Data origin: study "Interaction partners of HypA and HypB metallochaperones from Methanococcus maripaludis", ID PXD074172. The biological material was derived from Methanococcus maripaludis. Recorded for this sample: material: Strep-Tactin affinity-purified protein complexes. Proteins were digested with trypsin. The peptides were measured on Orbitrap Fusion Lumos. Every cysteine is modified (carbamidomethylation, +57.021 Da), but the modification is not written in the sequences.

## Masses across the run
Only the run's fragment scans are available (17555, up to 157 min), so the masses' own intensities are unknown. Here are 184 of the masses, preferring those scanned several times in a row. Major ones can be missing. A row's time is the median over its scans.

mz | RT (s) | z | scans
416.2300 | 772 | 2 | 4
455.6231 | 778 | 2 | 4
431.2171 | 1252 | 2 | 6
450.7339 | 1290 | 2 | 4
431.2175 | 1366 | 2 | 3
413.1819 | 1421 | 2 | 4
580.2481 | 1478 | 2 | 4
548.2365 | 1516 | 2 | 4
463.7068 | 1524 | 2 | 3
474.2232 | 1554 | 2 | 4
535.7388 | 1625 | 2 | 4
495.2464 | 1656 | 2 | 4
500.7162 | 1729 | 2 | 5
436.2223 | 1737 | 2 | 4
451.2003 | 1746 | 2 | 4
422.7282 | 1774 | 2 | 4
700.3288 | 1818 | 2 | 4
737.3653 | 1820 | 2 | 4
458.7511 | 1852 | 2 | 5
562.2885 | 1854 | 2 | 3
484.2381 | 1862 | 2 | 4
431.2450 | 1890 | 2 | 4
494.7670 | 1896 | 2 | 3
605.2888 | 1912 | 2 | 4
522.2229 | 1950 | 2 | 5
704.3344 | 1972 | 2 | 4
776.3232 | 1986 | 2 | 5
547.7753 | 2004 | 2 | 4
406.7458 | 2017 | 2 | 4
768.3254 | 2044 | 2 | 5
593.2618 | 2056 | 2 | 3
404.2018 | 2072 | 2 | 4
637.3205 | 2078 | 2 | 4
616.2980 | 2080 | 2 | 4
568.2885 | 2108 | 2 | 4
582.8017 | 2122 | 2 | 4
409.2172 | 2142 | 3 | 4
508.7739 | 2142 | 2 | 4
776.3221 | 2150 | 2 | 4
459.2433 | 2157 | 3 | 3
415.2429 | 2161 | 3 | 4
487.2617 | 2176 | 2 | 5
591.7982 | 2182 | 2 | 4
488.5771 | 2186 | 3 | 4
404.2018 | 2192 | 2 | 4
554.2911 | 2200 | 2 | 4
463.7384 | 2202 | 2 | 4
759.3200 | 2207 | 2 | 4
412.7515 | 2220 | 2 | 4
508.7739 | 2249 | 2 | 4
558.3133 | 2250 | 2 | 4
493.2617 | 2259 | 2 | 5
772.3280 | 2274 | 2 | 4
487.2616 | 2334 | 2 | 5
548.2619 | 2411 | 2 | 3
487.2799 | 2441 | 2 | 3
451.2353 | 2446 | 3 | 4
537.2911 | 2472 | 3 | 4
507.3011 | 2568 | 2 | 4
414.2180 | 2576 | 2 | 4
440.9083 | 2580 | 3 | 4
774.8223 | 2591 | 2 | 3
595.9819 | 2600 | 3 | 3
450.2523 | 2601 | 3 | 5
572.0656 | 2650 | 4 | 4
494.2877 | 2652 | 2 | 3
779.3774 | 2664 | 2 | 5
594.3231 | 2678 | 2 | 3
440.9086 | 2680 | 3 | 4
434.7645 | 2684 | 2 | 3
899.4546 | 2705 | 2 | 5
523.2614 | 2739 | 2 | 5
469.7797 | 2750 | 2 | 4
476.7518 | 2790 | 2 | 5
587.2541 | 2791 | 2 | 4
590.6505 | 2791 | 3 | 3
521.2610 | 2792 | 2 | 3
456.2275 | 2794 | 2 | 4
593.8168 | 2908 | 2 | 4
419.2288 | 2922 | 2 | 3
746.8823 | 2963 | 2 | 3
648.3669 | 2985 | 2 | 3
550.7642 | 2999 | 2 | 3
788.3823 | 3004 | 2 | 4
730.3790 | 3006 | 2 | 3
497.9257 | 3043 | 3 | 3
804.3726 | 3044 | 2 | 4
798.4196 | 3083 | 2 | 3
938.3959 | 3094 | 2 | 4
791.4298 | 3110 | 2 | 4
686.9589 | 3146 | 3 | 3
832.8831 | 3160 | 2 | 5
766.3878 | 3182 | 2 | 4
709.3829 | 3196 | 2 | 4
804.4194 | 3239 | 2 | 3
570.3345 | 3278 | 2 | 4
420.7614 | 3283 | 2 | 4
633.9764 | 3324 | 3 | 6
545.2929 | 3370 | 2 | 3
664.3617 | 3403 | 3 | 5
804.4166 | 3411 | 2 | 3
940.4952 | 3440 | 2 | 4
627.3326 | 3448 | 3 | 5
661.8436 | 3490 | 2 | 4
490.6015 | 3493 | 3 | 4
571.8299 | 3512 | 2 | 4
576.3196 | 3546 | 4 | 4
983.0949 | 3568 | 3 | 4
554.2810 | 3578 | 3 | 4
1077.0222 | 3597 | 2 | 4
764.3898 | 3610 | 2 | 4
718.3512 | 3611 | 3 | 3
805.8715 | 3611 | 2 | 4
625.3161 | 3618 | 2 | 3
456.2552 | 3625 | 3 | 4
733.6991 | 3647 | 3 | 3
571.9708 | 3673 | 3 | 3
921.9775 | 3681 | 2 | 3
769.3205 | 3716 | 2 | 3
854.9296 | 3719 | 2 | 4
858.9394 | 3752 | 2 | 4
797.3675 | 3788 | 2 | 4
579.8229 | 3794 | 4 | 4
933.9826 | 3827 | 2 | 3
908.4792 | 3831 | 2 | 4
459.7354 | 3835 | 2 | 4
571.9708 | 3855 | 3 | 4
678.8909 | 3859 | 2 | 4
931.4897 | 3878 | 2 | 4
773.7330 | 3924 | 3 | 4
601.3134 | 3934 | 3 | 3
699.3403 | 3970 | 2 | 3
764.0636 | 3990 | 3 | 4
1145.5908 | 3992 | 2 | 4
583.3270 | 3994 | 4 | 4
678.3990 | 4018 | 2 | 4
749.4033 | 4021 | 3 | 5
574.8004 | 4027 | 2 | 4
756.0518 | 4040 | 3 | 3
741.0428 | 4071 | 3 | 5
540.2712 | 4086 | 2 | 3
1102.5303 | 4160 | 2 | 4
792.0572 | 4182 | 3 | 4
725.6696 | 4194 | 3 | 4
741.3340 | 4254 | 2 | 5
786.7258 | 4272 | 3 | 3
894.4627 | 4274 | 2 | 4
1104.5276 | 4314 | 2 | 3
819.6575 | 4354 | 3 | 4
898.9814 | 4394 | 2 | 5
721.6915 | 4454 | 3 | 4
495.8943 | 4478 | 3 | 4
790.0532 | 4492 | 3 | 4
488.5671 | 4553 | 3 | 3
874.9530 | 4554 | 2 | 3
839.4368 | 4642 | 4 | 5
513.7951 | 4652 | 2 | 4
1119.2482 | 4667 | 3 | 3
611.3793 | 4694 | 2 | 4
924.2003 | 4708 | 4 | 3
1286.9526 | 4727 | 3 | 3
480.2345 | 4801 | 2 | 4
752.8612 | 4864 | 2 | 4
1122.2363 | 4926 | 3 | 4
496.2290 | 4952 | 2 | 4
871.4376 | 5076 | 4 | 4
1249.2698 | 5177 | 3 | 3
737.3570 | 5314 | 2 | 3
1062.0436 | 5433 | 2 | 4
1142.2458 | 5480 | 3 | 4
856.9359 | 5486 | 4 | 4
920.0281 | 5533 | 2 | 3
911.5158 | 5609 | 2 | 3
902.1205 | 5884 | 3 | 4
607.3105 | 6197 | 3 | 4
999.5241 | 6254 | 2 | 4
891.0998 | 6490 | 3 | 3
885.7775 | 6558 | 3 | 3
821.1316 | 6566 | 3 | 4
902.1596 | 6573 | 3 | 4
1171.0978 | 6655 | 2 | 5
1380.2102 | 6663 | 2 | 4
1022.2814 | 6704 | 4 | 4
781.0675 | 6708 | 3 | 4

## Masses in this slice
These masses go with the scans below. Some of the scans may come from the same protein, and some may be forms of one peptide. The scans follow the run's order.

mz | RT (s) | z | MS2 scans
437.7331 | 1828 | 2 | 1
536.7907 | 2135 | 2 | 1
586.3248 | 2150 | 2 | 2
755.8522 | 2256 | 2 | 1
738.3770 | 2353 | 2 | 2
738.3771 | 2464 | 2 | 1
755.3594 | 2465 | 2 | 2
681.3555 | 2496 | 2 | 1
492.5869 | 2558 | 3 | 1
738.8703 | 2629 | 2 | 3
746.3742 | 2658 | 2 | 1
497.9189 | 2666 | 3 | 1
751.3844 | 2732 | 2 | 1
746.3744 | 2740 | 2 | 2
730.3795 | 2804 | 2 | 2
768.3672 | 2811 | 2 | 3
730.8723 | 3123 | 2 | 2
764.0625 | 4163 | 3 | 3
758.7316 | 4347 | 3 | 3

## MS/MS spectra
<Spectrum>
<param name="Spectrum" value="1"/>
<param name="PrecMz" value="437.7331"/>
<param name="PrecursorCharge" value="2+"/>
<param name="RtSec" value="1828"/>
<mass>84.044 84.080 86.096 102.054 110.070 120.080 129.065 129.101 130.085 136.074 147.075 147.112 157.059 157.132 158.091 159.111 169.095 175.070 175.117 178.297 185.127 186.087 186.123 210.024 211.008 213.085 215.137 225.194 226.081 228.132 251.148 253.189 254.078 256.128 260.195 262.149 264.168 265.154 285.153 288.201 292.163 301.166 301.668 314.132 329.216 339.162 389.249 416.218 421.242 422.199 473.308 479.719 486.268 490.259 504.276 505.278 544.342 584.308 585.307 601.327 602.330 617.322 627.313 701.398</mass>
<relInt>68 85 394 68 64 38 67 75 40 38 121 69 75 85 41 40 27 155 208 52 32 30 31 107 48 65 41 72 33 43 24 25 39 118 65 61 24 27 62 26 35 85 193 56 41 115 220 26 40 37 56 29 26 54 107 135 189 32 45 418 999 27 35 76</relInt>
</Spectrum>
Fragment matches: 175.117 (y1), 288.201 (y2), 389.249 (y3), 504.276 (y4), 601.327 (y5), 301.166 (y5(2+)), 175.070 (b2), 158.091 (y1-NH3), 486.268 (y4-H2O), 584.308 (y5-NH3), 292.163 (y5-H2O(2+)), 157.059 (b2-H2O), 256.128 (b3-H2O), 147.075 (a2), 314.132 (PDT internal), 86.096 (Imm-L/I)
Call: SSVPDTLR
P(correct): 0.99

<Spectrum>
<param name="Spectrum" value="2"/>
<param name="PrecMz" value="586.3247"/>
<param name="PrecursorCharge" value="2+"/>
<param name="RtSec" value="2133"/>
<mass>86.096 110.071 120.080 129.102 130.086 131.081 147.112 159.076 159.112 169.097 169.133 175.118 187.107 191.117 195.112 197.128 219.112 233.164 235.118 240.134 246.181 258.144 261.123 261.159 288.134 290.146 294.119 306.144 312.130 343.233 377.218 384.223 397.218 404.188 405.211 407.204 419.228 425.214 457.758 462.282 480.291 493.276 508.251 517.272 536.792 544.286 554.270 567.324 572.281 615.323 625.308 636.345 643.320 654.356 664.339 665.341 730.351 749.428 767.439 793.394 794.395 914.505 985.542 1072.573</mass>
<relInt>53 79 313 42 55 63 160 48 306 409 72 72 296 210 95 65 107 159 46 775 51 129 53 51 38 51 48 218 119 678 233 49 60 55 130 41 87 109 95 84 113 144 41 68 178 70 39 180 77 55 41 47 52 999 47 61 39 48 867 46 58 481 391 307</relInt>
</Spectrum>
Fragment matches: 147.112 (y1), 246.181 (y2), 343.233 (y3), 480.291 (y4), 567.324 (y5), 654.356 (y6), 767.439 (y7), 384.223 (y7(2+)), 914.505 (y8), 457.758 (y8(2+)), 985.542 (y9), 493.276 (y9(2+)), 1072.573 (y10), 536.792 (y10(2+)), 187.107 (b2), 258.144 (b3), 405.211 (b4), 129.102 (y1-H2O), 130.086 (y1-NH3), 462.282 (y4-H2O), 636.345 (y6-H2O), 749.428 (y7-H2O), 169.097 (b2-H2O), 240.134 (b3-H2O), 159.112 (a2), 377.218 (a4), 131.081 (SA-CO internal), 159.076 (SA internal), 169.133 (PV-CO internal), 191.117 (AF-CO internal), 197.128 (PV internal), 219.112 (AF internal), 233.164 (FI-CO internal), 235.118 (HP internal), 261.159 (FI internal), 288.134 (SAF-H2O internal), 294.119 (SSH-H2O internal), 306.144 (SAF internal), 312.130 (SSH internal), 419.228 (SAFI internal), 425.214 (ISSH internal), 86.096 (Imm-L/I), 110.071 (Imm-H), 120.080 (Imm-F)
Call: VSAFISSHPVK
P(correct): 0.99

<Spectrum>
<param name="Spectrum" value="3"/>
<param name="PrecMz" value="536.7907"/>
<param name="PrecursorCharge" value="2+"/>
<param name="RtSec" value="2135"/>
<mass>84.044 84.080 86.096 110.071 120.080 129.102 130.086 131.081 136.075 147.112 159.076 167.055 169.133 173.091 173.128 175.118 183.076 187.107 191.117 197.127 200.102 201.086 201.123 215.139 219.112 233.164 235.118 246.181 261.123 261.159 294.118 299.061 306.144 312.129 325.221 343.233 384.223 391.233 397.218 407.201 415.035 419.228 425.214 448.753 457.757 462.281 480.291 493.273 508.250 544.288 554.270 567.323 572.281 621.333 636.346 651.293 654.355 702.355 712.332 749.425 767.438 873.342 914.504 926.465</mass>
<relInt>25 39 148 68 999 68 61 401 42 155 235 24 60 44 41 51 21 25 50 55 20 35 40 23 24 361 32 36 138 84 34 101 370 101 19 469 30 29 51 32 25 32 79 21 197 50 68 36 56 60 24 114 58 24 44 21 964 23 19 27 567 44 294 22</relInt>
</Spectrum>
Against scan 2, this peptide measures about 99.07 Da lighter. Recurring here: scan 2's y4, y5, y6, y7, y7(2+), y8, y8(2+) and y9(2+). Moved by the same mass: that scan's b3 to 159.076 (b2 here), b4 to 306.144 (b3 here).
Fragment matches: 147.112 (y1), 246.181 (y2), 343.233 (y3), 480.291 (y4), 567.323 (y5), 654.355 (y6), 767.438 (y7), 384.223 (y7(2+)), 914.504 (y8), 457.757 (y8(2+)), 493.273 (y9(2+)), 159.076 (b2), 306.144 (b3), 419.228 (b4), 926.465 (b9), 129.102 (y1-H2O), 130.086 (y1-NH3), 325.221 (y3-H2O), 462.281 (y4-H2O), 636.346 (y6-H2O), 749.425 (y7-H2O), 448.753 (y8-H2O(2+)), 712.332 (b7-H2O), 131.081 (a2), 391.233 (a4), 169.133 (PV-CO internal), 173.128 (IS-CO internal), 191.117 (AF-CO internal), 197.127 (PV internal), 201.123 (IS internal), 219.112 (AF internal), 233.164 (FI-CO internal), 235.118 (HP internal), 261.159 (FI internal), 294.118 (SSH-H2O internal), 312.129 (SSH internal), 425.214 (ISSH internal), 84.080 (Imm-K-NH3), 86.096 (Imm-L/I), 110.071 (Imm-H), 120.080 (Imm-F)
Call: SAFISSHPVK
P(correct): 0.99

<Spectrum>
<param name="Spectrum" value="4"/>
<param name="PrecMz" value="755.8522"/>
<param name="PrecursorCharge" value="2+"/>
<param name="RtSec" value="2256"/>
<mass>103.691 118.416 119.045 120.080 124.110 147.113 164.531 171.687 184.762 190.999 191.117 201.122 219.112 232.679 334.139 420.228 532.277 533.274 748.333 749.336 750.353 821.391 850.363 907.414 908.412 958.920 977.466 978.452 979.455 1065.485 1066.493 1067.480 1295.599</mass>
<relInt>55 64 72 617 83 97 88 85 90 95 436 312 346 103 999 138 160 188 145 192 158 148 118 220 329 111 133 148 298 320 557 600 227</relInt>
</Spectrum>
Fragment matches: 147.113 (y1), 532.277 (y5), 748.333 (y7), 977.466 (y10), 219.112 (b2), 334.139 (b3), 979.455 (b10), 191.117 (a2), 201.122 (IS internal), 120.080 (Imm-F)
Call: FADISASATDGN(deam)NVK
P(correct): 0.35
Runners-up: FADISASATDGNN(deam)VK (confidence 0.20)

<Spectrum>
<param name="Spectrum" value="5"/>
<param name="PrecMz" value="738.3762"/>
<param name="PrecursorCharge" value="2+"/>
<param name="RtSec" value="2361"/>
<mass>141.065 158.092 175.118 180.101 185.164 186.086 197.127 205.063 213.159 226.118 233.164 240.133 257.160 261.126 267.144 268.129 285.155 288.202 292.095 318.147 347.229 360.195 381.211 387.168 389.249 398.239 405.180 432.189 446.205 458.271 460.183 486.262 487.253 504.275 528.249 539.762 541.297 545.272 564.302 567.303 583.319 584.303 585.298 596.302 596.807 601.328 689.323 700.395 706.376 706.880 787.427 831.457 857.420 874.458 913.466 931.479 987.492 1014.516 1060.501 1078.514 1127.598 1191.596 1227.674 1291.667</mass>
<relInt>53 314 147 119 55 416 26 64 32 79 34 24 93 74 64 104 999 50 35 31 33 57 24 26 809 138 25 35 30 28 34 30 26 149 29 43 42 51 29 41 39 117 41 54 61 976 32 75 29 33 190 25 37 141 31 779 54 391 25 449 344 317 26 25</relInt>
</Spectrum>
Against scan 1, the neutral mass is about 601.29 Da heavier. Shared peaks include that scan's y1, y2, y3, y4 and y5.
Fragment matches: 175.118 (y1), 288.202 (y2), 389.249 (y3), 504.275 (y4), 601.328 (y5), 700.395 (y6), 787.427 (y7), 874.458 (y8), 931.479 (y9), 1078.514 (y10), 539.762 (y10(2+)), 1191.596 (y11), 596.302 (y11(2+)), 186.086 (b2), 285.155 (b3), 398.239 (b4), 545.272 (b5), 689.323 (b7), 486.262 (y4-H2O), 487.253 (y4-NH3), 583.319 (y5-H2O), 584.303 (y5-NH3), 913.466 (y9-H2O), 1014.516 (y10-CH4SO), 1060.501 (y10-H2O), 1127.598 (y11-CH4SO), 564.302 (y11-CH4SO(2+)), 267.144 (b3-H2O), 268.129 (b3-NH3), 381.211 (b4-NH3), 528.249 (b5-NH3), 857.420 (b9-H2O), 158.092 (a2), 257.160 (a3), 706.376 (precursor-CH4SO(2+)), 185.164 (VI-CO internal), 197.127 (VP internal), 205.063 (M(ox)G internal), 213.159 (VI internal), 261.126 (IM(ox) internal), 292.095 (M(ox)GS internal), 318.147 (IM(ox)G internal), 360.195 (VIM(ox) internal), 405.180 (IM(ox)GS internal), 596.807 (y11(2+) iso1), 706.880 (precursor-CH4SO(2+) iso1)
Call: NAVIM(ox)GSSVPDTLR
P(correct): 0.99

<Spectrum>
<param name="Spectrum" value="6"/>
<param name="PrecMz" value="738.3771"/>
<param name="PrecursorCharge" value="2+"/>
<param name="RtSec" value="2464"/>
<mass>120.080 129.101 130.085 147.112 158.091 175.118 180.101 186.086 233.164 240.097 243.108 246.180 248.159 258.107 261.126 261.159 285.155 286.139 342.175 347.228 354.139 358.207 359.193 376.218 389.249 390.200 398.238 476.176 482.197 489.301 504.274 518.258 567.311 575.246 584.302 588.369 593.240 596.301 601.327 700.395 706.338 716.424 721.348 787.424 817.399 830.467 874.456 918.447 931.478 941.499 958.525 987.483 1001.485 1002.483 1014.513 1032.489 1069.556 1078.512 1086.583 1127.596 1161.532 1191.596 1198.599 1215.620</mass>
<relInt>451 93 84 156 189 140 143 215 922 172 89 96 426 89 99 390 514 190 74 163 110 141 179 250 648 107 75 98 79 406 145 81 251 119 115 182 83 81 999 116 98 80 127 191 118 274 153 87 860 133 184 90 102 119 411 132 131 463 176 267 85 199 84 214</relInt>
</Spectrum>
The same precursor as scan 5, but 2 min later. Recurring here: that scan's y5, y6, y7, y8, y9, y10, y11 and y11(2+).
Fragment matches: 175.118 (y1), 389.249 (y3), 504.274 (y4), 601.327 (y5), 700.395 (y6), 787.424 (y7), 874.456 (y8), 931.478 (y9), 1078.512 (y10), 1191.596 (y11), 596.301 (y11(2+)), 186.086 (b2), 285.155 (b3), 398.238 (b4), 584.302 (y5-NH3), 1014.513 (y10-CH4SO), 1127.596 (y11-CH4SO), 158.091 (a2)
Call: NAVIM(ox)GSSVPDTLR
P(correct): 0.99

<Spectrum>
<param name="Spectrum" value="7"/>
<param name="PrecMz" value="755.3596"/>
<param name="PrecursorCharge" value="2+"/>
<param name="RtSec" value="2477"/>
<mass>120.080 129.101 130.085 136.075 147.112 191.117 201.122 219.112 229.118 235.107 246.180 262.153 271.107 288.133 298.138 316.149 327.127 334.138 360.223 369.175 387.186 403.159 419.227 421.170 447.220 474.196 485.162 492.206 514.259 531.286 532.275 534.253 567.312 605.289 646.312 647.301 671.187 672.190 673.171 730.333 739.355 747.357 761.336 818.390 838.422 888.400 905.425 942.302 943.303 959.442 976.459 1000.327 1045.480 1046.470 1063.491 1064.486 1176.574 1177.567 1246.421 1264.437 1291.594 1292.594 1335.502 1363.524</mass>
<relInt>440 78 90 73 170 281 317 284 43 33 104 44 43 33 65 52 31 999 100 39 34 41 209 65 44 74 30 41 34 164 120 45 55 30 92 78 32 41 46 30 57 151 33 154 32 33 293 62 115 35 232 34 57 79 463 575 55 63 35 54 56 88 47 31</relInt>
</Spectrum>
Fragment matches: 147.112 (y1), 246.180 (y2), 360.223 (y3), 531.286 (y5), 646.312 (y6), 747.357 (y7), 818.390 (y8), 905.425 (y9), 976.459 (y10), 1063.491 (y11), 1176.574 (y12), 1291.594 (y13), 219.112 (b2), 334.138 (b3), 447.220 (b4), 534.253 (b5), 605.289 (b6), 129.101 (y1-H2O), 130.085 (y1-NH3), 514.259 (y5-NH3), 730.333 (y7-NH3), 888.400 (y9-NH3), 959.442 (y10-NH3), 1045.480 (y11-H2O), 1046.470 (y11-NH3), 191.117 (a2), 419.227 (a4), 201.122 (IS internal), 229.118 (DI internal), 298.138 (DIS-H2O internal), 316.149 (DIS internal), 387.186 (ADIS internal), 120.080 (Imm-F), 1064.486 (y11 iso1), 1292.594 (y13 iso1)
Call: FADISASATDGNNVK
P(correct): 0.99

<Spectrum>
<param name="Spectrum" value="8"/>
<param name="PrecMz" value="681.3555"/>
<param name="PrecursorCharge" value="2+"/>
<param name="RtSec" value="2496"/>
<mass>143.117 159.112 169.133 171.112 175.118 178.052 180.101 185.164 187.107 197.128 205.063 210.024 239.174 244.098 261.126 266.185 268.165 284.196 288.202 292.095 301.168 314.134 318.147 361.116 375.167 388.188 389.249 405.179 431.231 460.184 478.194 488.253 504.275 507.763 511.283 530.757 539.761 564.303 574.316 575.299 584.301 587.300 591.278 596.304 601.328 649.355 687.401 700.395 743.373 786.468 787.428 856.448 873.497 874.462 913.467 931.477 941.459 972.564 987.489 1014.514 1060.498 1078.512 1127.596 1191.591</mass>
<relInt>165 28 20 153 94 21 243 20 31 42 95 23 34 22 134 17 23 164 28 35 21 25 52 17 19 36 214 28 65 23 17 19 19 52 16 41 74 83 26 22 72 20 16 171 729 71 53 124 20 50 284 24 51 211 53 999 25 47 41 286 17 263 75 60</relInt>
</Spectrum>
Compared with scan 5, the neutral mass is about 114.04 Da lighter. The peaks in common include that scan's y6, y7, y8, y9, y10, y10(2+), y11 and y11(2+). Shifted by that mass: that scan's b3 to 171.112 (b2 here), b4 to 284.196 (b3 here), b5 to 431.231 (b4 here).
Fragment matches: 175.118 (y1), 288.202 (y2), 389.249 (y3), 504.275 (y4), 601.328 (y5), 700.395 (y6), 787.428 (y7), 874.462 (y8), 931.477 (y9), 1078.512 (y10), 539.761 (y10(2+)), 1191.591 (y11), 596.304 (y11(2+)), 171.112 (b2), 284.196 (b3), 431.231 (b4), 488.253 (b5), 584.301 (y5-NH3), 856.448 (y8-H2O), 913.467 (y9-H2O), 1014.514 (y10-CH4SO), 1060.498 (y10-H2O), 507.763 (y10-CH4SO(2+)), 530.757 (y10-H2O(2+)), 1127.596 (y11-CH4SO), 564.303 (y11-CH4SO(2+)), 587.300 (y11-H2O(2+)), 266.185 (b3-H2O), 511.283 (b6-CH4SO), 743.373 (b8-H2O), 143.117 (a2), 649.355 (precursor-CH4SO(2+)), 159.112 (SV-CO internal), 169.133 (VP-CO internal), 187.107 (SV internal), 197.128 (VP internal), 205.063 (M(ox)G internal), 261.126 (IM(ox) internal), 292.095 (M(ox)GS internal), 314.134 (PDT internal), 318.147 (IM(ox)G internal), 405.179 (IM(ox)GS internal)
Call: AVIM(ox)GSSVPDTLR
P(correct): 0.99

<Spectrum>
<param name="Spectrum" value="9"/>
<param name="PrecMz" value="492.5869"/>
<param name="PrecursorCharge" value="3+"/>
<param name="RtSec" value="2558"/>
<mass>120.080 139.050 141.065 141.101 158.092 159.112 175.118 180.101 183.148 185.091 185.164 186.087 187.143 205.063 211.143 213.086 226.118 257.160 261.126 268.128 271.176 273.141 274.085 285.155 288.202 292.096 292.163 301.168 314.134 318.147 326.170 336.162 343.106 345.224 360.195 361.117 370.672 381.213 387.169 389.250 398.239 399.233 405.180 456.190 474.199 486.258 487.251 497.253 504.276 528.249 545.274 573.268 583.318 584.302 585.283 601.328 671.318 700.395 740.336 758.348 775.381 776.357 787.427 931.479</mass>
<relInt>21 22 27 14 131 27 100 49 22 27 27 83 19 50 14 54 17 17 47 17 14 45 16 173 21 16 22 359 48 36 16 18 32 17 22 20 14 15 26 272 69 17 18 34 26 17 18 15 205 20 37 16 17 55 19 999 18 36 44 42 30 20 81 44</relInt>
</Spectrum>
The same neutral mass as scan 6, at another charge, but 2 min later. Shared peaks include that scan's b4, y1, y3, y4, y5, y6, y7 and y9.
Fragment matches: 175.118 (y1), 288.202 (y2), 389.250 (y3), 504.276 (y4), 601.328 (y5), 301.168 (y5(2+)), 700.395 (y6), 787.427 (y7), 931.479 (y9), 186.087 (b2), 285.155 (b3), 398.239 (b4), 545.274 (b5), 776.357 (b8), 271.176 (y2-NH3), 487.251 (y4-NH3), 583.318 (y5-H2O), 584.302 (y5-NH3), 292.163 (y5-H2O(2+)), 268.128 (b3-NH3), 381.213 (b4-NH3), 528.249 (b5-NH3), 671.318 (b7-H2O), 758.348 (b8-H2O), 158.092 (a2), 257.160 (a3), 185.091 (PD-CO internal), 205.063 (M(ox)G internal), 213.086 (PD internal), 261.126 (IM(ox) internal), 274.085 (M(ox)GS-H2O internal), 292.096 (M(ox)GS internal), 314.134 (PDT internal), 318.147 (IM(ox)G internal), 360.195 (VIM(ox) internal), 405.180 (IM(ox)GS internal)
Call: NAVIM(ox)GSSVPDTLR
P(correct): 0.99

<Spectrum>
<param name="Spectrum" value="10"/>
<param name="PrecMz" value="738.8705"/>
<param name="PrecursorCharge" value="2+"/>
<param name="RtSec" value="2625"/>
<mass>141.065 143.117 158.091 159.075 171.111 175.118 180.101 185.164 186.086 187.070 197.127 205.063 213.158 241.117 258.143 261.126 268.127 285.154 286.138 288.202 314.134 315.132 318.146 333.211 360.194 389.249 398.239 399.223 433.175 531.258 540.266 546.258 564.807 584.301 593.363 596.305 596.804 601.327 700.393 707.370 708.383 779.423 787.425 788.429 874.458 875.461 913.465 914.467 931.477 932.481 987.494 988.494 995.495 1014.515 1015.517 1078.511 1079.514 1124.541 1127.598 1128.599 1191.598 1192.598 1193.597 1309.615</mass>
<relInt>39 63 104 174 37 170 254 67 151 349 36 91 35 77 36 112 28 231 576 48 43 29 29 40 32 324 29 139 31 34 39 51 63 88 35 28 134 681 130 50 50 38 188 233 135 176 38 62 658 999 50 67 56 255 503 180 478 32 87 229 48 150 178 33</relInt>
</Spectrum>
Compared with scan 6, this peptide measures about 0.99 Da heavier. Recurring here: scan 6's y5, y6, y7, y8, y9, y10, y11 and y11(2+). Shifted by that mass: that scan's b2 to 187.070, b3 to 286.138, b4 to 399.223.
Fragment matches: 175.118 (y1), 288.202 (y2), 389.249 (y3), 601.327 (y5), 700.393 (y6), 787.425 (y7), 874.458 (y8), 931.477 (y9), 1078.511 (y10), 1191.598 (y11), 596.305 (y11(2+)), 187.070 (b2), 286.138 (b3), 399.223 (b4), 546.258 (b5), 158.091 (y1-NH3), 584.301 (y5-NH3), 913.465 (y9-H2O), 1014.515 (y10-CH4SO), 1127.598 (y11-CH4SO), 268.127 (b3-H2O), 159.075 (a2), 258.143 (a3), 143.117 (AV-CO internal), 171.111 (AV internal), 185.164 (VI-CO internal), 197.127 (VP internal), 205.063 (M(ox)G internal), 213.158 (VI internal), 261.126 (IM(ox) internal), 314.134 (PDT internal), 318.146 (IM(ox)G internal), 360.194 (VIM(ox) internal)
Call: N(deam)AVIM(ox)GSSVPDTLR
P(correct): 0.98

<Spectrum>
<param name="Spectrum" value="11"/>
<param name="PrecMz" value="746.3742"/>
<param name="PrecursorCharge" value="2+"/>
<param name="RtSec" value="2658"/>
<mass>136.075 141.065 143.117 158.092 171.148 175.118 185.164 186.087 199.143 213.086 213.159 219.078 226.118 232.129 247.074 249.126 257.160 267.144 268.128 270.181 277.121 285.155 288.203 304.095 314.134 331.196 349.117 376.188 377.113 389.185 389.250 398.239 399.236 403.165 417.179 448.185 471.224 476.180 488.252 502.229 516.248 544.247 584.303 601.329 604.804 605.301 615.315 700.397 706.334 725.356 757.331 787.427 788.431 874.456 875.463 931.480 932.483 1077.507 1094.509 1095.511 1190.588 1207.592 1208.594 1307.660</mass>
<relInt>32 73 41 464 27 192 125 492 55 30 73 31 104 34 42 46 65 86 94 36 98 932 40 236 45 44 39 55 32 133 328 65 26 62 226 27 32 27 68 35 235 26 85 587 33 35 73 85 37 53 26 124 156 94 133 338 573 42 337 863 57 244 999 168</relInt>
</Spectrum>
Relative to scan 6, this peptide measures about 15.99 Da heavier. Shared peaks include scan 6's b4, y1, y3, y5, y6, y7, y8 and y9. Moved by the same mass: scan 6's y10 to 1094.509, y11 to 1207.592.
Fragment matches: 175.118 (y1), 288.203 (y2), 389.250 (y3), 601.329 (y5), 700.397 (y6), 787.427 (y7), 874.456 (y8), 931.480 (y9), 1094.509 (y10), 1207.592 (y11), 186.087 (b2), 285.155 (b3), 398.239 (b4), 584.303 (y5-NH3), 267.144 (b3-H2O), 268.128 (b3-NH3), 544.247 (b5-NH3), 158.092 (a2), 257.160 (a3), 185.164 (VI-CO internal), 213.086 (PD internal), 213.159 (VI internal), 249.126 (IM(diox)-CO internal), 277.121 (IM(diox) internal), 314.134 (PDT internal), 376.188 (VIM(diox) internal)
Call: NAVIM(diox)GSSVPDTLR
P(correct): 0.90

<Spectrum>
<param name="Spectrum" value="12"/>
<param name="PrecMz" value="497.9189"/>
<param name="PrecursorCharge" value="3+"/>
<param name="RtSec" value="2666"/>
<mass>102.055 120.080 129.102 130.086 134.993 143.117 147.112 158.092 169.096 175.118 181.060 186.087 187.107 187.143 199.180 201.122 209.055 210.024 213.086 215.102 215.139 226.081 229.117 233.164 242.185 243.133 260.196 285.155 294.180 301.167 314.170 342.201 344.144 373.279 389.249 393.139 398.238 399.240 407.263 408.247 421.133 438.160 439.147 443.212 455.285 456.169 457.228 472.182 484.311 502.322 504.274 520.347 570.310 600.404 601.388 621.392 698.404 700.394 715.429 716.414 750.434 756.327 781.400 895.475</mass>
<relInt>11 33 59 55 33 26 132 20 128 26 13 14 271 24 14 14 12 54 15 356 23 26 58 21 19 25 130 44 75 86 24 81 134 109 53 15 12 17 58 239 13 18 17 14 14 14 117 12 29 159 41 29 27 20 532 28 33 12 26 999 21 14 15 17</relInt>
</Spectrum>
Fragment matches: 175.118 (y1), 389.249 (y3), 504.274 (y4), 301.167 (y5(2+)), 700.394 (y6), 186.087 (b2), 285.155 (b3), 398.238 (b4), 158.092 (a2)
Call: NAVIM(diox)GSSVPDTLR
P(correct): 0.40

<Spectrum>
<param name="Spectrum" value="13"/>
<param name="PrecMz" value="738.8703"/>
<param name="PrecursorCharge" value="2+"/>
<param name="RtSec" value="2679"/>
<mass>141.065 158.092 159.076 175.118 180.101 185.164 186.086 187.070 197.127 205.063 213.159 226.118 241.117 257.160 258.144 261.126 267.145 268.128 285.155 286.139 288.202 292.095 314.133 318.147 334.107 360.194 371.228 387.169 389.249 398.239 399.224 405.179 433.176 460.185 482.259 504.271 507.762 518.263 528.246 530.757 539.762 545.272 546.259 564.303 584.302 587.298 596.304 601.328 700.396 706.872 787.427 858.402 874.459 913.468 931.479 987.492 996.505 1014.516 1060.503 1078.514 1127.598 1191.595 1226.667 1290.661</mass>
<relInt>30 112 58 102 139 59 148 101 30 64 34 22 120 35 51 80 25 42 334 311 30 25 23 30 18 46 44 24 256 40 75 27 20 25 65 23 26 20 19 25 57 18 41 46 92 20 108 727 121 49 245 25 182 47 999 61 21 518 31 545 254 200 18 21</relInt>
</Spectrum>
The same precursor as scan 10. The peaks in common include that scan's y5, y6, y7, y8, y9, y10, y11 and y11(2+).
Fragment matches: 175.118 (y1), 288.202 (y2), 389.249 (y3), 504.271 (y4), 601.328 (y5), 700.396 (y6), 787.427 (y7), 874.459 (y8), 931.479 (y9), 1078.514 (y10), 539.762 (y10(2+)), 1191.595 (y11), 596.304 (y11(2+)), 1290.661 (y12), 187.070 (b2), 286.139 (b3), 399.224 (b4), 546.259 (b5), 158.092 (y1-NH3), 584.302 (y5-NH3), 913.468 (y9-H2O), 1014.516 (y10-CH4SO), 1060.503 (y10-H2O), 507.762 (y10-CH4SO(2+)), 530.757 (y10-H2O(2+)), 1127.598 (y11-CH4SO), 564.303 (y11-CH4SO(2+)), 587.298 (y11-H2O(2+)), 1226.667 (y12-CH4SO), 268.128 (b3-H2O), 482.259 (b5-CH4SO), 528.246 (b5-H2O), 858.402 (b9-H2O), 159.076 (a2), 258.144 (a3), 371.228 (a4), 518.263 (a5), 706.872 (precursor-CH4SO(2+)), 185.164 (VI-CO internal), 197.127 (VP internal), 205.063 (M(ox)G internal), 213.159 (VI internal), 261.126 (IM(ox) internal), 292.095 (M(ox)GS internal), 314.133 (PDT internal), 318.147 (IM(ox)G internal), 360.194 (VIM(ox) internal), 405.179 (IM(ox)GS internal)
Call: N(deam)AVIM(ox)GSSVPDTLR
P(correct): 0.95
Runners-up: NAVIM(ox)GSSVPDTLR via the M+1 peak (confidence 0.05)

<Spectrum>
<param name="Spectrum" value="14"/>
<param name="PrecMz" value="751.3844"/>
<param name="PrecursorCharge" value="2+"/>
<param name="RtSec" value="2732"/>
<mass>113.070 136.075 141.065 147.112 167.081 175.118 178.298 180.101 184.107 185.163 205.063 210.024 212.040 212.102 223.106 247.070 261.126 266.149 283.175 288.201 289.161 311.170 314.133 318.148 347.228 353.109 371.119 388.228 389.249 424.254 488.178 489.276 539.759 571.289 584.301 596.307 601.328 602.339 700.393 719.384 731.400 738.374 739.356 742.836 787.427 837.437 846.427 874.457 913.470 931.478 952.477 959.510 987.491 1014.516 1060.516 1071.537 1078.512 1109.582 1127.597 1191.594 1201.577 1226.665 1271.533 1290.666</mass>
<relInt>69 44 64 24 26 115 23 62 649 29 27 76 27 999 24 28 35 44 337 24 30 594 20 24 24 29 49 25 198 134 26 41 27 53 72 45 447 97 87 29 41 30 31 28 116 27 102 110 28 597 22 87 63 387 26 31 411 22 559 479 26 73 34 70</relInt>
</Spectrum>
Compared with scan 6, the neutral mass is about 26.01 Da heavier. Recurring here: scan 6's y5, y6, y7, y8, y9, y10, y11 and y11(2+). Moved by the same mass: that scan's b2 to 212.102, b3 to 311.170, b4 to 424.254.
Fragment matches: 175.118 (y1), 288.201 (y2), 389.249 (y3), 601.328 (y5), 700.393 (y6), 787.427 (y7), 874.457 (y8), 931.478 (y9), 1078.512 (y10), 539.759 (y10(2+)), 1191.594 (y11), 596.307 (y11(2+)), 1290.666 (y12), 141.065 (b1), 212.102 (b2), 311.170 (b3), 424.254 (b4), 571.289 (b5), 584.301 (y5-NH3), 913.470 (y9-H2O), 1014.516 (y10-CH4SO), 1127.597 (y11-CH4SO), 1226.665 (y12-CH4SO), 738.374 (b8-CH4SO), 837.437 (b9-CH4SO), 113.070 (a1), 184.107 (a2), 283.175 (a3), 719.384 (precursor-CH4SO(2+)), 205.063 (M(ox)G internal), 261.126 (IM(ox) internal), 314.133 (PDT internal), 318.148 (IM(ox)G internal)
Call: (+26)-NAVIM(ox)GSSVPDTLR
P(correct): 0.90

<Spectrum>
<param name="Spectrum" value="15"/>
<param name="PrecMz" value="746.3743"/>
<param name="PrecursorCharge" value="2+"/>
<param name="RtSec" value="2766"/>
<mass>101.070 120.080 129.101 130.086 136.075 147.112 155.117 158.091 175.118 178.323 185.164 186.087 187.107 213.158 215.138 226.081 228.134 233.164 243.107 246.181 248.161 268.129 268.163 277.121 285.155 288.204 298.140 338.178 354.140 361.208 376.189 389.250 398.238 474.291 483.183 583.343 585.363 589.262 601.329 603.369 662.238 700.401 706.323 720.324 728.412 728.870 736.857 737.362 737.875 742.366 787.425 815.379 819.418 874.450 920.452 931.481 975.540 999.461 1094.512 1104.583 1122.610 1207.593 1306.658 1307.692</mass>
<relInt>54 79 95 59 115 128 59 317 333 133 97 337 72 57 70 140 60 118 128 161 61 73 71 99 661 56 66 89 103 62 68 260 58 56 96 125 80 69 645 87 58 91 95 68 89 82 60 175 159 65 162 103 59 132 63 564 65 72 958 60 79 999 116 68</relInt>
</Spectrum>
Same precursor as scan 11, but 2 min later. Shared peaks include that scan's y2, y3, y5, y6, y7, y9, y10 and y11.
Fragment matches: 175.118 (y1), 288.204 (y2), 389.250 (y3), 601.329 (y5), 700.401 (y6), 787.425 (y7), 931.481 (y9), 1094.512 (y10), 1207.593 (y11), 1306.658 (y12), 186.087 (b2), 285.155 (b3), 398.238 (b4), 268.129 (b3-NH3), 158.091 (a2), 737.362 (precursor-H2O(2+)), 185.164 (VI-CO internal), 187.107 (SV internal), 213.158 (VI internal), 215.138 (TL internal), 277.121 (IM(diox) internal), 376.189 (VIM(diox) internal)
Call: NAVIM(diox)GSSVPDTLR
P(correct): 0.90

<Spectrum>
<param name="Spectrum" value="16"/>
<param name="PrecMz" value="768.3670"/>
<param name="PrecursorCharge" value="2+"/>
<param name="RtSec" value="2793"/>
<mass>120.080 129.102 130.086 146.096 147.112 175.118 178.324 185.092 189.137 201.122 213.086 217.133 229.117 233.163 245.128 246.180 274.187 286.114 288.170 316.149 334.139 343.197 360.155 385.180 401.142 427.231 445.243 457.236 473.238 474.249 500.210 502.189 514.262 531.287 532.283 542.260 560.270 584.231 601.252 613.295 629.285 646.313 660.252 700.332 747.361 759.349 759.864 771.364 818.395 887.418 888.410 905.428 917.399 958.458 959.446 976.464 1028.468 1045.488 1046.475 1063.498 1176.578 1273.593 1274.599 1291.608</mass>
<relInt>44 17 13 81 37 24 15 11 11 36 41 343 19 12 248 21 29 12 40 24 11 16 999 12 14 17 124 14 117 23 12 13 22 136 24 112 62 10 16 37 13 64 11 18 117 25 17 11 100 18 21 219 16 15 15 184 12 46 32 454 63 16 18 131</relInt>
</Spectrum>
Relative to scan 7, this peptide measures about 26.01 Da heavier. Recurring here: scan 7's y6, y7, y8, y9, y10, y11, y12 and y13. Shifted by that mass: that scan's b2 to 245.128, b3 to 360.155, b4 to 473.238, b5 to 560.270.
Fragment matches: 147.112 (y1), 246.180 (y2), 531.287 (y5), 646.313 (y6), 747.361 (y7), 818.395 (y8), 905.428 (y9), 976.464 (y10), 1063.498 (y11), 1176.578 (y12), 1291.608 (y13), 245.128 (b2), 360.155 (b3), 473.238 (b4), 560.270 (b5), 129.102 (y1-H2O), 130.086 (y1-NH3), 343.197 (y3-NH3), 457.236 (y4-NH3), 514.262 (y5-NH3), 629.285 (y6-NH3), 887.418 (y9-H2O), 888.410 (y9-NH3), 958.458 (y10-H2O), 959.446 (y10-NH3), 1045.488 (y11-H2O), 1046.475 (y11-NH3), 1273.593 (y13-H2O), 542.260 (b5-H2O), 613.295 (b6-H2O), 700.332 (b7-H2O), 771.364 (b8-H2O), 146.096 (a1), 217.133 (a2), 445.243 (a4), 201.122 (IS internal), 229.117 (DI internal), 286.114 (GNN internal), 316.149 (DIS internal), 385.180 (GNNV internal), 401.142 (DGNN internal), 120.080 (Imm-F), 1274.599 (y13-H2O iso1)
Call: (+26)-FADISASATDGNNVK
P(correct): 0.80

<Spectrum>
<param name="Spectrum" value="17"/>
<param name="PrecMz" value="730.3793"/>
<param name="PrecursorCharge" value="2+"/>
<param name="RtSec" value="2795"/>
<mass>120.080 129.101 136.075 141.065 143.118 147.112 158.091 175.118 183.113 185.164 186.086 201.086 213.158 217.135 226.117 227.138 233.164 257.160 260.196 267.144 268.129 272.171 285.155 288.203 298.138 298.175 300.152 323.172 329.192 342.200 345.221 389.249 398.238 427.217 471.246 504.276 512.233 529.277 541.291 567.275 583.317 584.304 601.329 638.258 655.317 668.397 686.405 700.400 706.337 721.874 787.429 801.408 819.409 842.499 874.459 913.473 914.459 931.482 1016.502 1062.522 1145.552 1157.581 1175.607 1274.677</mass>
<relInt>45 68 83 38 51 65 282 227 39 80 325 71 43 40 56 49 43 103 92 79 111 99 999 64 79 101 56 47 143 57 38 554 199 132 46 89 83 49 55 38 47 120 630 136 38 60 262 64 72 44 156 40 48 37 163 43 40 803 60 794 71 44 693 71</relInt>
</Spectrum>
Against scan 5, this peptide measures about 15.99 Da lighter. Shared peaks include that scan's y2, y3, y4, y5, y6, y7, y8 and y9. Shifted by that mass: scan 5's b5 to 529.277, y10 to 1062.522, y11 to 1175.607.
Fragment matches: 175.118 (y1), 288.203 (y2), 389.249 (y3), 504.276 (y4), 601.329 (y5), 700.400 (y6), 787.429 (y7), 874.459 (y8), 931.482 (y9), 1062.522 (y10), 1175.607 (y11), 1274.677 (y12), 186.086 (b2), 285.155 (b3), 398.238 (b4), 529.277 (b5), 583.317 (y5-H2O), 584.304 (y5-NH3), 913.473 (y9-H2O), 914.459 (y9-NH3), 267.144 (b3-H2O), 268.129 (b3-NH3), 655.317 (b7-H2O), 158.091 (a2), 257.160 (a3), 721.874 (precursor-NH3(2+)), 185.164 (VI-CO internal), 213.158 (VI internal), 427.217 (PDTL internal)
Call: NAVIMGSSVPDTLR
P(correct): 0.99

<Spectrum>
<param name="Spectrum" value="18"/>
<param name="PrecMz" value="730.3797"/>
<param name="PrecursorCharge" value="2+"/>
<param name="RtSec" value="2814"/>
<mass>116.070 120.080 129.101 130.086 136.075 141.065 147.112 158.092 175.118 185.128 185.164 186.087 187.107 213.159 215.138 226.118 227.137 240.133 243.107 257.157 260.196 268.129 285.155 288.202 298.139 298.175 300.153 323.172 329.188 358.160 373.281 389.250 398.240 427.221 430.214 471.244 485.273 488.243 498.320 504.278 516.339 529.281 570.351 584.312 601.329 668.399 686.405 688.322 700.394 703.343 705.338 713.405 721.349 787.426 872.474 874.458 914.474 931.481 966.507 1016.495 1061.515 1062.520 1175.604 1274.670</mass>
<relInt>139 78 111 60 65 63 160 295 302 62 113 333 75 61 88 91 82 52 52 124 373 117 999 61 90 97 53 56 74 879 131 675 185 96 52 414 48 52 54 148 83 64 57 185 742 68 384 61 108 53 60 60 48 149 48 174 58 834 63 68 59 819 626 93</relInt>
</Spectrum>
Same precursor as scan 17 and at about the same time. Shared peaks include scan 17's y5, y6, y7, y8, y9, y10, y11 and y12.
Fragment matches: 175.118 (y1), 288.202 (y2), 389.250 (y3), 504.278 (y4), 601.329 (y5), 700.394 (y6), 787.426 (y7), 874.458 (y8), 931.481 (y9), 1062.520 (y10), 1175.604 (y11), 1274.670 (y12), 186.087 (b2), 285.155 (b3), 398.240 (b4), 529.281 (b5), 268.129 (b3-NH3), 158.092 (a2), 257.157 (a3), 185.164 (VI-CO internal), 187.107 (SV internal), 213.159 (VI internal), 215.138 (TL internal), 427.221 (PDTL internal)
Call: NAVIMGSSVPDTLR
P(correct): 0.99

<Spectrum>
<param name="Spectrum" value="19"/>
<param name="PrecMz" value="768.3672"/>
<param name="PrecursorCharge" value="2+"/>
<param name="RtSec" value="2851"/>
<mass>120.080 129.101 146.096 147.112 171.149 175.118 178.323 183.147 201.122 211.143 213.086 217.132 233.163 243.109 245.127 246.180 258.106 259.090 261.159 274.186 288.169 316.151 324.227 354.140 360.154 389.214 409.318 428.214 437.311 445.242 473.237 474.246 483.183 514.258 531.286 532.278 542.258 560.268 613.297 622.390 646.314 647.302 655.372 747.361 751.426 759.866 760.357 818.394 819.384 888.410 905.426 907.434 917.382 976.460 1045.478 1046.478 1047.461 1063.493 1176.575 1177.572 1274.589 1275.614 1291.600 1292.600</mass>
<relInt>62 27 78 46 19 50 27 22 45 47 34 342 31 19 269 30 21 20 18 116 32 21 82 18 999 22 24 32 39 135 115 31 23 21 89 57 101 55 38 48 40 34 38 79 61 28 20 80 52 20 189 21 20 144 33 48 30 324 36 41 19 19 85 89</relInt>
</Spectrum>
Compared with scan 7, the neutral mass is about 26.02 Da heavier. Recurring here: scan 7's y6, y7, y8, y9, y10, y11, y12 and y13. Shifted by that mass: scan 7's b2 to 245.127, b3 to 360.154, b4 to 473.237, b5 to 560.268.
Fragment matches: 147.112 (y1), 246.180 (y2), 531.286 (y5), 646.314 (y6), 747.361 (y7), 818.394 (y8), 905.426 (y9), 976.460 (y10), 1063.493 (y11), 1176.575 (y12), 1291.600 (y13), 245.127 (b2), 360.154 (b3), 473.237 (b4), 560.268 (b5), 129.101 (y1-H2O), 514.258 (y5-NH3), 888.410 (y9-NH3), 1045.478 (y11-H2O), 1046.478 (y11-NH3), 1274.589 (y13-NH3), 542.258 (b5-H2O), 613.297 (b6-H2O), 146.096 (a1), 217.132 (a2), 445.242 (a4), 201.122 (IS internal), 316.151 (DIS internal), 120.080 (Imm-F), 1177.572 (y12 iso1), 1292.600 (y13 iso1)
Call: (+26)-FADISASATDGNNVK
P(correct): 0.85

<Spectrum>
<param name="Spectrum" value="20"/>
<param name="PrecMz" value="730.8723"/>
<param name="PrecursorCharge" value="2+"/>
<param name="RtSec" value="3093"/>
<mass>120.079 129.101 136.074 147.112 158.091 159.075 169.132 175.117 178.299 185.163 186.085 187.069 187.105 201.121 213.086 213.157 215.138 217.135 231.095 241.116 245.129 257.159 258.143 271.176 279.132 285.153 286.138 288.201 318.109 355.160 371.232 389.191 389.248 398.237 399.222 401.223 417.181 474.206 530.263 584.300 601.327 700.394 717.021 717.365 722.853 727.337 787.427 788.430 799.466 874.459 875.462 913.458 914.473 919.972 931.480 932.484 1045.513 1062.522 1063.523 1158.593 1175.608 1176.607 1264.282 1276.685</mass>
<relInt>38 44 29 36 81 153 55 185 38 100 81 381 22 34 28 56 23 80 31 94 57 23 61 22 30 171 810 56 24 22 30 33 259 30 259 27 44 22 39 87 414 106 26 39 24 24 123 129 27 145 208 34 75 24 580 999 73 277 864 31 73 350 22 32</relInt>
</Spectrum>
Against scan 18, the neutral mass is about 0.99 Da heavier. Shared peaks include scan 18's y3, y5, y6, y7, y8, y9, y10 and y11. Shifted by that mass: that scan's b2 to 187.069, b3 to 286.138, b4 to 399.222, b5 to 530.263.
Fragment matches: 175.117 (y1), 288.201 (y2), 389.248 (y3), 601.327 (y5), 700.394 (y6), 787.427 (y7), 874.459 (y8), 931.480 (y9), 1062.522 (y10), 1175.608 (y11), 187.069 (b2), 286.138 (b3), 399.222 (b4), 530.263 (b5), 158.091 (y1-NH3), 271.176 (y2-NH3), 584.300 (y5-NH3), 913.458 (y9-H2O), 159.075 (a2), 258.143 (a3), 185.163 (VI-CO internal), 213.086 (PD internal), 213.157 (VI internal), 215.138 (TL internal), 217.135 (IM-CO internal), 245.129 (IM internal)
Call: N(deam)AVIMGSSVPDTLR
P(correct): 0.98

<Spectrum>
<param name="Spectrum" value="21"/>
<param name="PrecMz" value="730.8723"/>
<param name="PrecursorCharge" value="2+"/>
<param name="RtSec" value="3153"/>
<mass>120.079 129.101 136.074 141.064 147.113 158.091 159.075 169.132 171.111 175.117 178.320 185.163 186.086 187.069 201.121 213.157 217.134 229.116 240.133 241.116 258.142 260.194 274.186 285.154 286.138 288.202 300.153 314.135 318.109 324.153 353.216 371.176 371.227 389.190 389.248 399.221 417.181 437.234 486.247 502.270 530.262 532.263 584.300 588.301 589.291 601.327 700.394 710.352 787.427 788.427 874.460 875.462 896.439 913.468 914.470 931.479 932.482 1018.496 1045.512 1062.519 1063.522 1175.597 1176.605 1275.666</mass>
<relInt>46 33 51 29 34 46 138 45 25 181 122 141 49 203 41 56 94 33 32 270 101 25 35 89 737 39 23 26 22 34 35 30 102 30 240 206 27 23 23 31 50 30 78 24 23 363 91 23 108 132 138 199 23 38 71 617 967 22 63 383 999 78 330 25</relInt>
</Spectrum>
The same precursor as scan 20. Shared peaks include scan 20's y3, y5, y6, y7, y8, y9, y10 and y11.
Fragment matches: 175.117 (y1), 288.202 (y2), 389.248 (y3), 601.327 (y5), 700.394 (y6), 787.427 (y7), 874.460 (y8), 931.479 (y9), 1062.519 (y10), 1175.597 (y11), 588.301 (y11(2+)), 187.069 (b2), 286.138 (b3), 399.221 (b4), 530.262 (b5), 158.091 (y1-NH3), 584.300 (y5-NH3), 913.468 (y9-H2O), 159.075 (a2), 258.142 (a3), 371.227 (a4), 502.270 (a5), 171.111 (AV internal), 185.163 (VI-CO internal), 213.157 (VI internal), 314.135 (PDT internal)
Call: N(deam)AVIMGSSVPDTLR
P(correct): 0.98

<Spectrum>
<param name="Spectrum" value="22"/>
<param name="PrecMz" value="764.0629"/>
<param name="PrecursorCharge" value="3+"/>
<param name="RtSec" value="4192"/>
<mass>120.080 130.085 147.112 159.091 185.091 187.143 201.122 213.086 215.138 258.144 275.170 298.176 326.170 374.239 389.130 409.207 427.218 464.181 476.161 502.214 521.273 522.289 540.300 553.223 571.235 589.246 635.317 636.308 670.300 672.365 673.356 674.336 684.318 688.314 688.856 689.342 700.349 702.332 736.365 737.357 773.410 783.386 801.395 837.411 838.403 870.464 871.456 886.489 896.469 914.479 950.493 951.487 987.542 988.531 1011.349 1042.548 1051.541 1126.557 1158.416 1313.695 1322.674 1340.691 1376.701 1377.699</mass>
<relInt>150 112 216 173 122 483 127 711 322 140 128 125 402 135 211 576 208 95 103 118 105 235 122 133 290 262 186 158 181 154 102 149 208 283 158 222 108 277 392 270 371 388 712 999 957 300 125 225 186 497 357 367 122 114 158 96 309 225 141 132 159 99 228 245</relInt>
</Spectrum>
Fragment matches: 147.112 (y1), 275.170 (y2), 374.239 (y3), 521.273 (y4), 635.317 (y5), 736.365 (y6), 837.411 (y7), 950.493 (y8), 1051.541 (y9), 1376.701 (y12), 688.856 (y12(2+)), 215.138 (b2), 502.214 (b5), 589.246 (b6), 702.332 (b7), 801.395 (b8), 914.479 (b9), 1126.557 (b11), 1340.691 (b13), 130.085 (y1-NH3), 258.144 (y2-NH3), 672.365 (y6-CH4SO), 773.410 (y7-CH4SO), 987.542 (y9-CH4SO), 571.235 (b6-H2O), 684.318 (b7-H2O), 783.386 (b8-H2O), 896.469 (b9-H2O), 1322.674 (b13-H2O), 187.143 (a2), 674.336 (a7), 886.489 (a9), 185.091 (PD-CO internal), 201.122 (SI internal), 213.086 (PD internal), 326.170 (LPD internal), 389.130 (TGDD internal), 427.218 (PDLT internal), 464.181 (TTNM(ox) internal), 540.300 (PDLTI internal), 1377.699 (y12 iso1)
Call: ITGDDSIVLPDLTITTNM(ox)VQK
P(correct): 0.99

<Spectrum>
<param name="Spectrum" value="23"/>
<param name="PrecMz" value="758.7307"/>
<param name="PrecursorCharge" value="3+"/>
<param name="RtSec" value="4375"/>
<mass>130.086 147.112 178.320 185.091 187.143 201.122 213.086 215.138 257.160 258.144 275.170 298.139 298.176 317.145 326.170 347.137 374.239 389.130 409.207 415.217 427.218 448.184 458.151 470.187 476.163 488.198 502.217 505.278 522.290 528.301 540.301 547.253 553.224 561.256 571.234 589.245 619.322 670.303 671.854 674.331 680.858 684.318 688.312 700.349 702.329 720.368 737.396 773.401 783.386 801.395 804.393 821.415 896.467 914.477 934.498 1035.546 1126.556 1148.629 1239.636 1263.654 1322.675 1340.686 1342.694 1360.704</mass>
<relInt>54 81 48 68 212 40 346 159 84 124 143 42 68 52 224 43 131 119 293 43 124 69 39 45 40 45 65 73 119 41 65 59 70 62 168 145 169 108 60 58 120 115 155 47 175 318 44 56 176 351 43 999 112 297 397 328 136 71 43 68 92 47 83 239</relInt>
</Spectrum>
Compared with scan 22, the neutral mass is about 16.00 Da lighter. Recurring here: that scan's b7, b8, b9, b11, b13, y1, y2 and y3. Shifted by that mass: that scan's y4 to 505.278, y5 to 619.322, y6 to 720.368, y7 to 821.415, y8 to 934.498.
Fragment matches: 147.112 (y1), 275.170 (y2), 374.239 (y3), 505.278 (y4), 619.322 (y5), 720.368 (y6), 821.415 (y7), 934.498 (y8), 1035.546 (y9), 1148.629 (y10), 1263.654 (y11), 1360.704 (y12), 680.858 (y12(2+)), 737.396 (y13(2+)), 215.138 (b2), 502.217 (b5), 589.245 (b6), 702.329 (b7), 801.395 (b8), 914.477 (b9), 1126.556 (b11), 1239.636 (b12), 1340.686 (b13), 130.086 (y1-NH3), 257.160 (y2-H2O), 258.144 (y2-NH3), 804.393 (y7-NH3), 1342.694 (y12-H2O), 671.854 (y12-H2O(2+)), 571.234 (b6-H2O), 684.318 (b7-H2O), 783.386 (b8-H2O), 896.467 (b9-H2O), 1322.675 (b13-H2O), 187.143 (a2), 674.331 (a7), 773.401 (a8), 185.091 (PD-CO internal), 201.122 (SI internal), 213.086 (PD internal), 317.145 (TTN internal), 326.170 (LPD internal), 347.137 (TNM internal), 389.130 (TGDD internal), 415.217 (DSIV internal), 427.218 (PDLT internal), 448.184 (TTNM internal), 540.301 (PDLTI internal)
Call: ITGDDSIVLPDLTITTNMVQK
P(correct): 0.99

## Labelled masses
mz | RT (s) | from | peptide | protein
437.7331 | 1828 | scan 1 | SSVPDTLR | Methanogen extracellular protein (TIGR04279 family) (Q6M0A2)
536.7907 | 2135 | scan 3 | SAFISSHPVK | Methanogen extracellular protein (TIGR04279 family) (Q6M0A2)
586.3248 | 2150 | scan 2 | VSAFISSHPVK | Methanogen extracellular protein (TIGR04279 family) (Q6M0A2)
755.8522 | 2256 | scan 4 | FADISASATDGN(deam)NVK (only a guess) | Methanogen extracellular protein (TIGR04279 family) (Q6M0A2), if the peptide is right
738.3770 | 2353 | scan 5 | NAVIM(ox)GSSVPDTLR | Methanogen extracellular protein (TIGR04279 family) (Q6M0A2)
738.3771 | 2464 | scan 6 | NAVIM(ox)GSSVPDTLR | Methanogen extracellular protein (TIGR04279 family) (Q6M0A2)
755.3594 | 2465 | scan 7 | FADISASATDGNNVK | Methanogen extracellular protein (TIGR04279 family) (Q6M0A2)
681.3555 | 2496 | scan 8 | AVIM(ox)GSSVPDTLR | Methanogen extracellular protein (TIGR04279 family) (Q6M0A2)
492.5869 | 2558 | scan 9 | NAVIM(ox)GSSVPDTLR | Methanogen extracellular protein (TIGR04279 family) (Q6M0A2)
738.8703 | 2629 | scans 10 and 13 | N(deam)AVIM(ox)GSSVPDTLR | Methanogen extracellular protein (TIGR04279 family) (Q6M0A2)
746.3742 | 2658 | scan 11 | NAVIM(diox)GSSVPDTLR | Methanogen extracellular protein (TIGR04279 family) (Q6M0A2)
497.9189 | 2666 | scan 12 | NAVIM(diox)GSSVPDTLR (only a guess) | Methanogen extracellular protein (TIGR04279 family) (Q6M0A2), if the peptide is right
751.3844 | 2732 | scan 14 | (+26)-NAVIM(ox)GSSVPDTLR | Methanogen extracellular protein (TIGR04279 family) (Q6M0A2)
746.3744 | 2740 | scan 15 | NAVIM(diox)GSSVPDTLR | Methanogen extracellular protein (TIGR04279 family) (Q6M0A2)
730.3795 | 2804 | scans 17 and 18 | NAVIMGSSVPDTLR | Methanogen extracellular protein (TIGR04279 family) (Q6M0A2)
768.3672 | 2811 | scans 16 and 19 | (+26)-FADISASATDGNNVK | Methanogen extracellular protein (TIGR04279 family) (Q6M0A2)
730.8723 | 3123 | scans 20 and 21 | N(deam)AVIMGSSVPDTLR | Methanogen extracellular protein (TIGR04279 family) (Q6M0A2)
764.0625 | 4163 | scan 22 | ITGDDSIVLPDLTITTNM(ox)VQK | Methanogen extracellular protein (TIGR04279 family) (Q6M0A2)
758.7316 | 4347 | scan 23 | ITGDDSIVLPDLTITTNMVQK | Methanogen extracellular protein (TIGR04279 family) (Q6M0A2)

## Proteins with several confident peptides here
- Scans 1, 2, 3, 5, 6, 7, 8, 9, 10, 11, 13, 14, 15, 17, 18, 19, 20, 21, 22 and 23: 7 peptides of Methanogen extracellular protein (TIGR04279 family) (MMP0369, Q6M0A2). These scans cover residues 159-183 and 332-367 of its 654 residues. Scans 4, 12 and 16 may belong here too.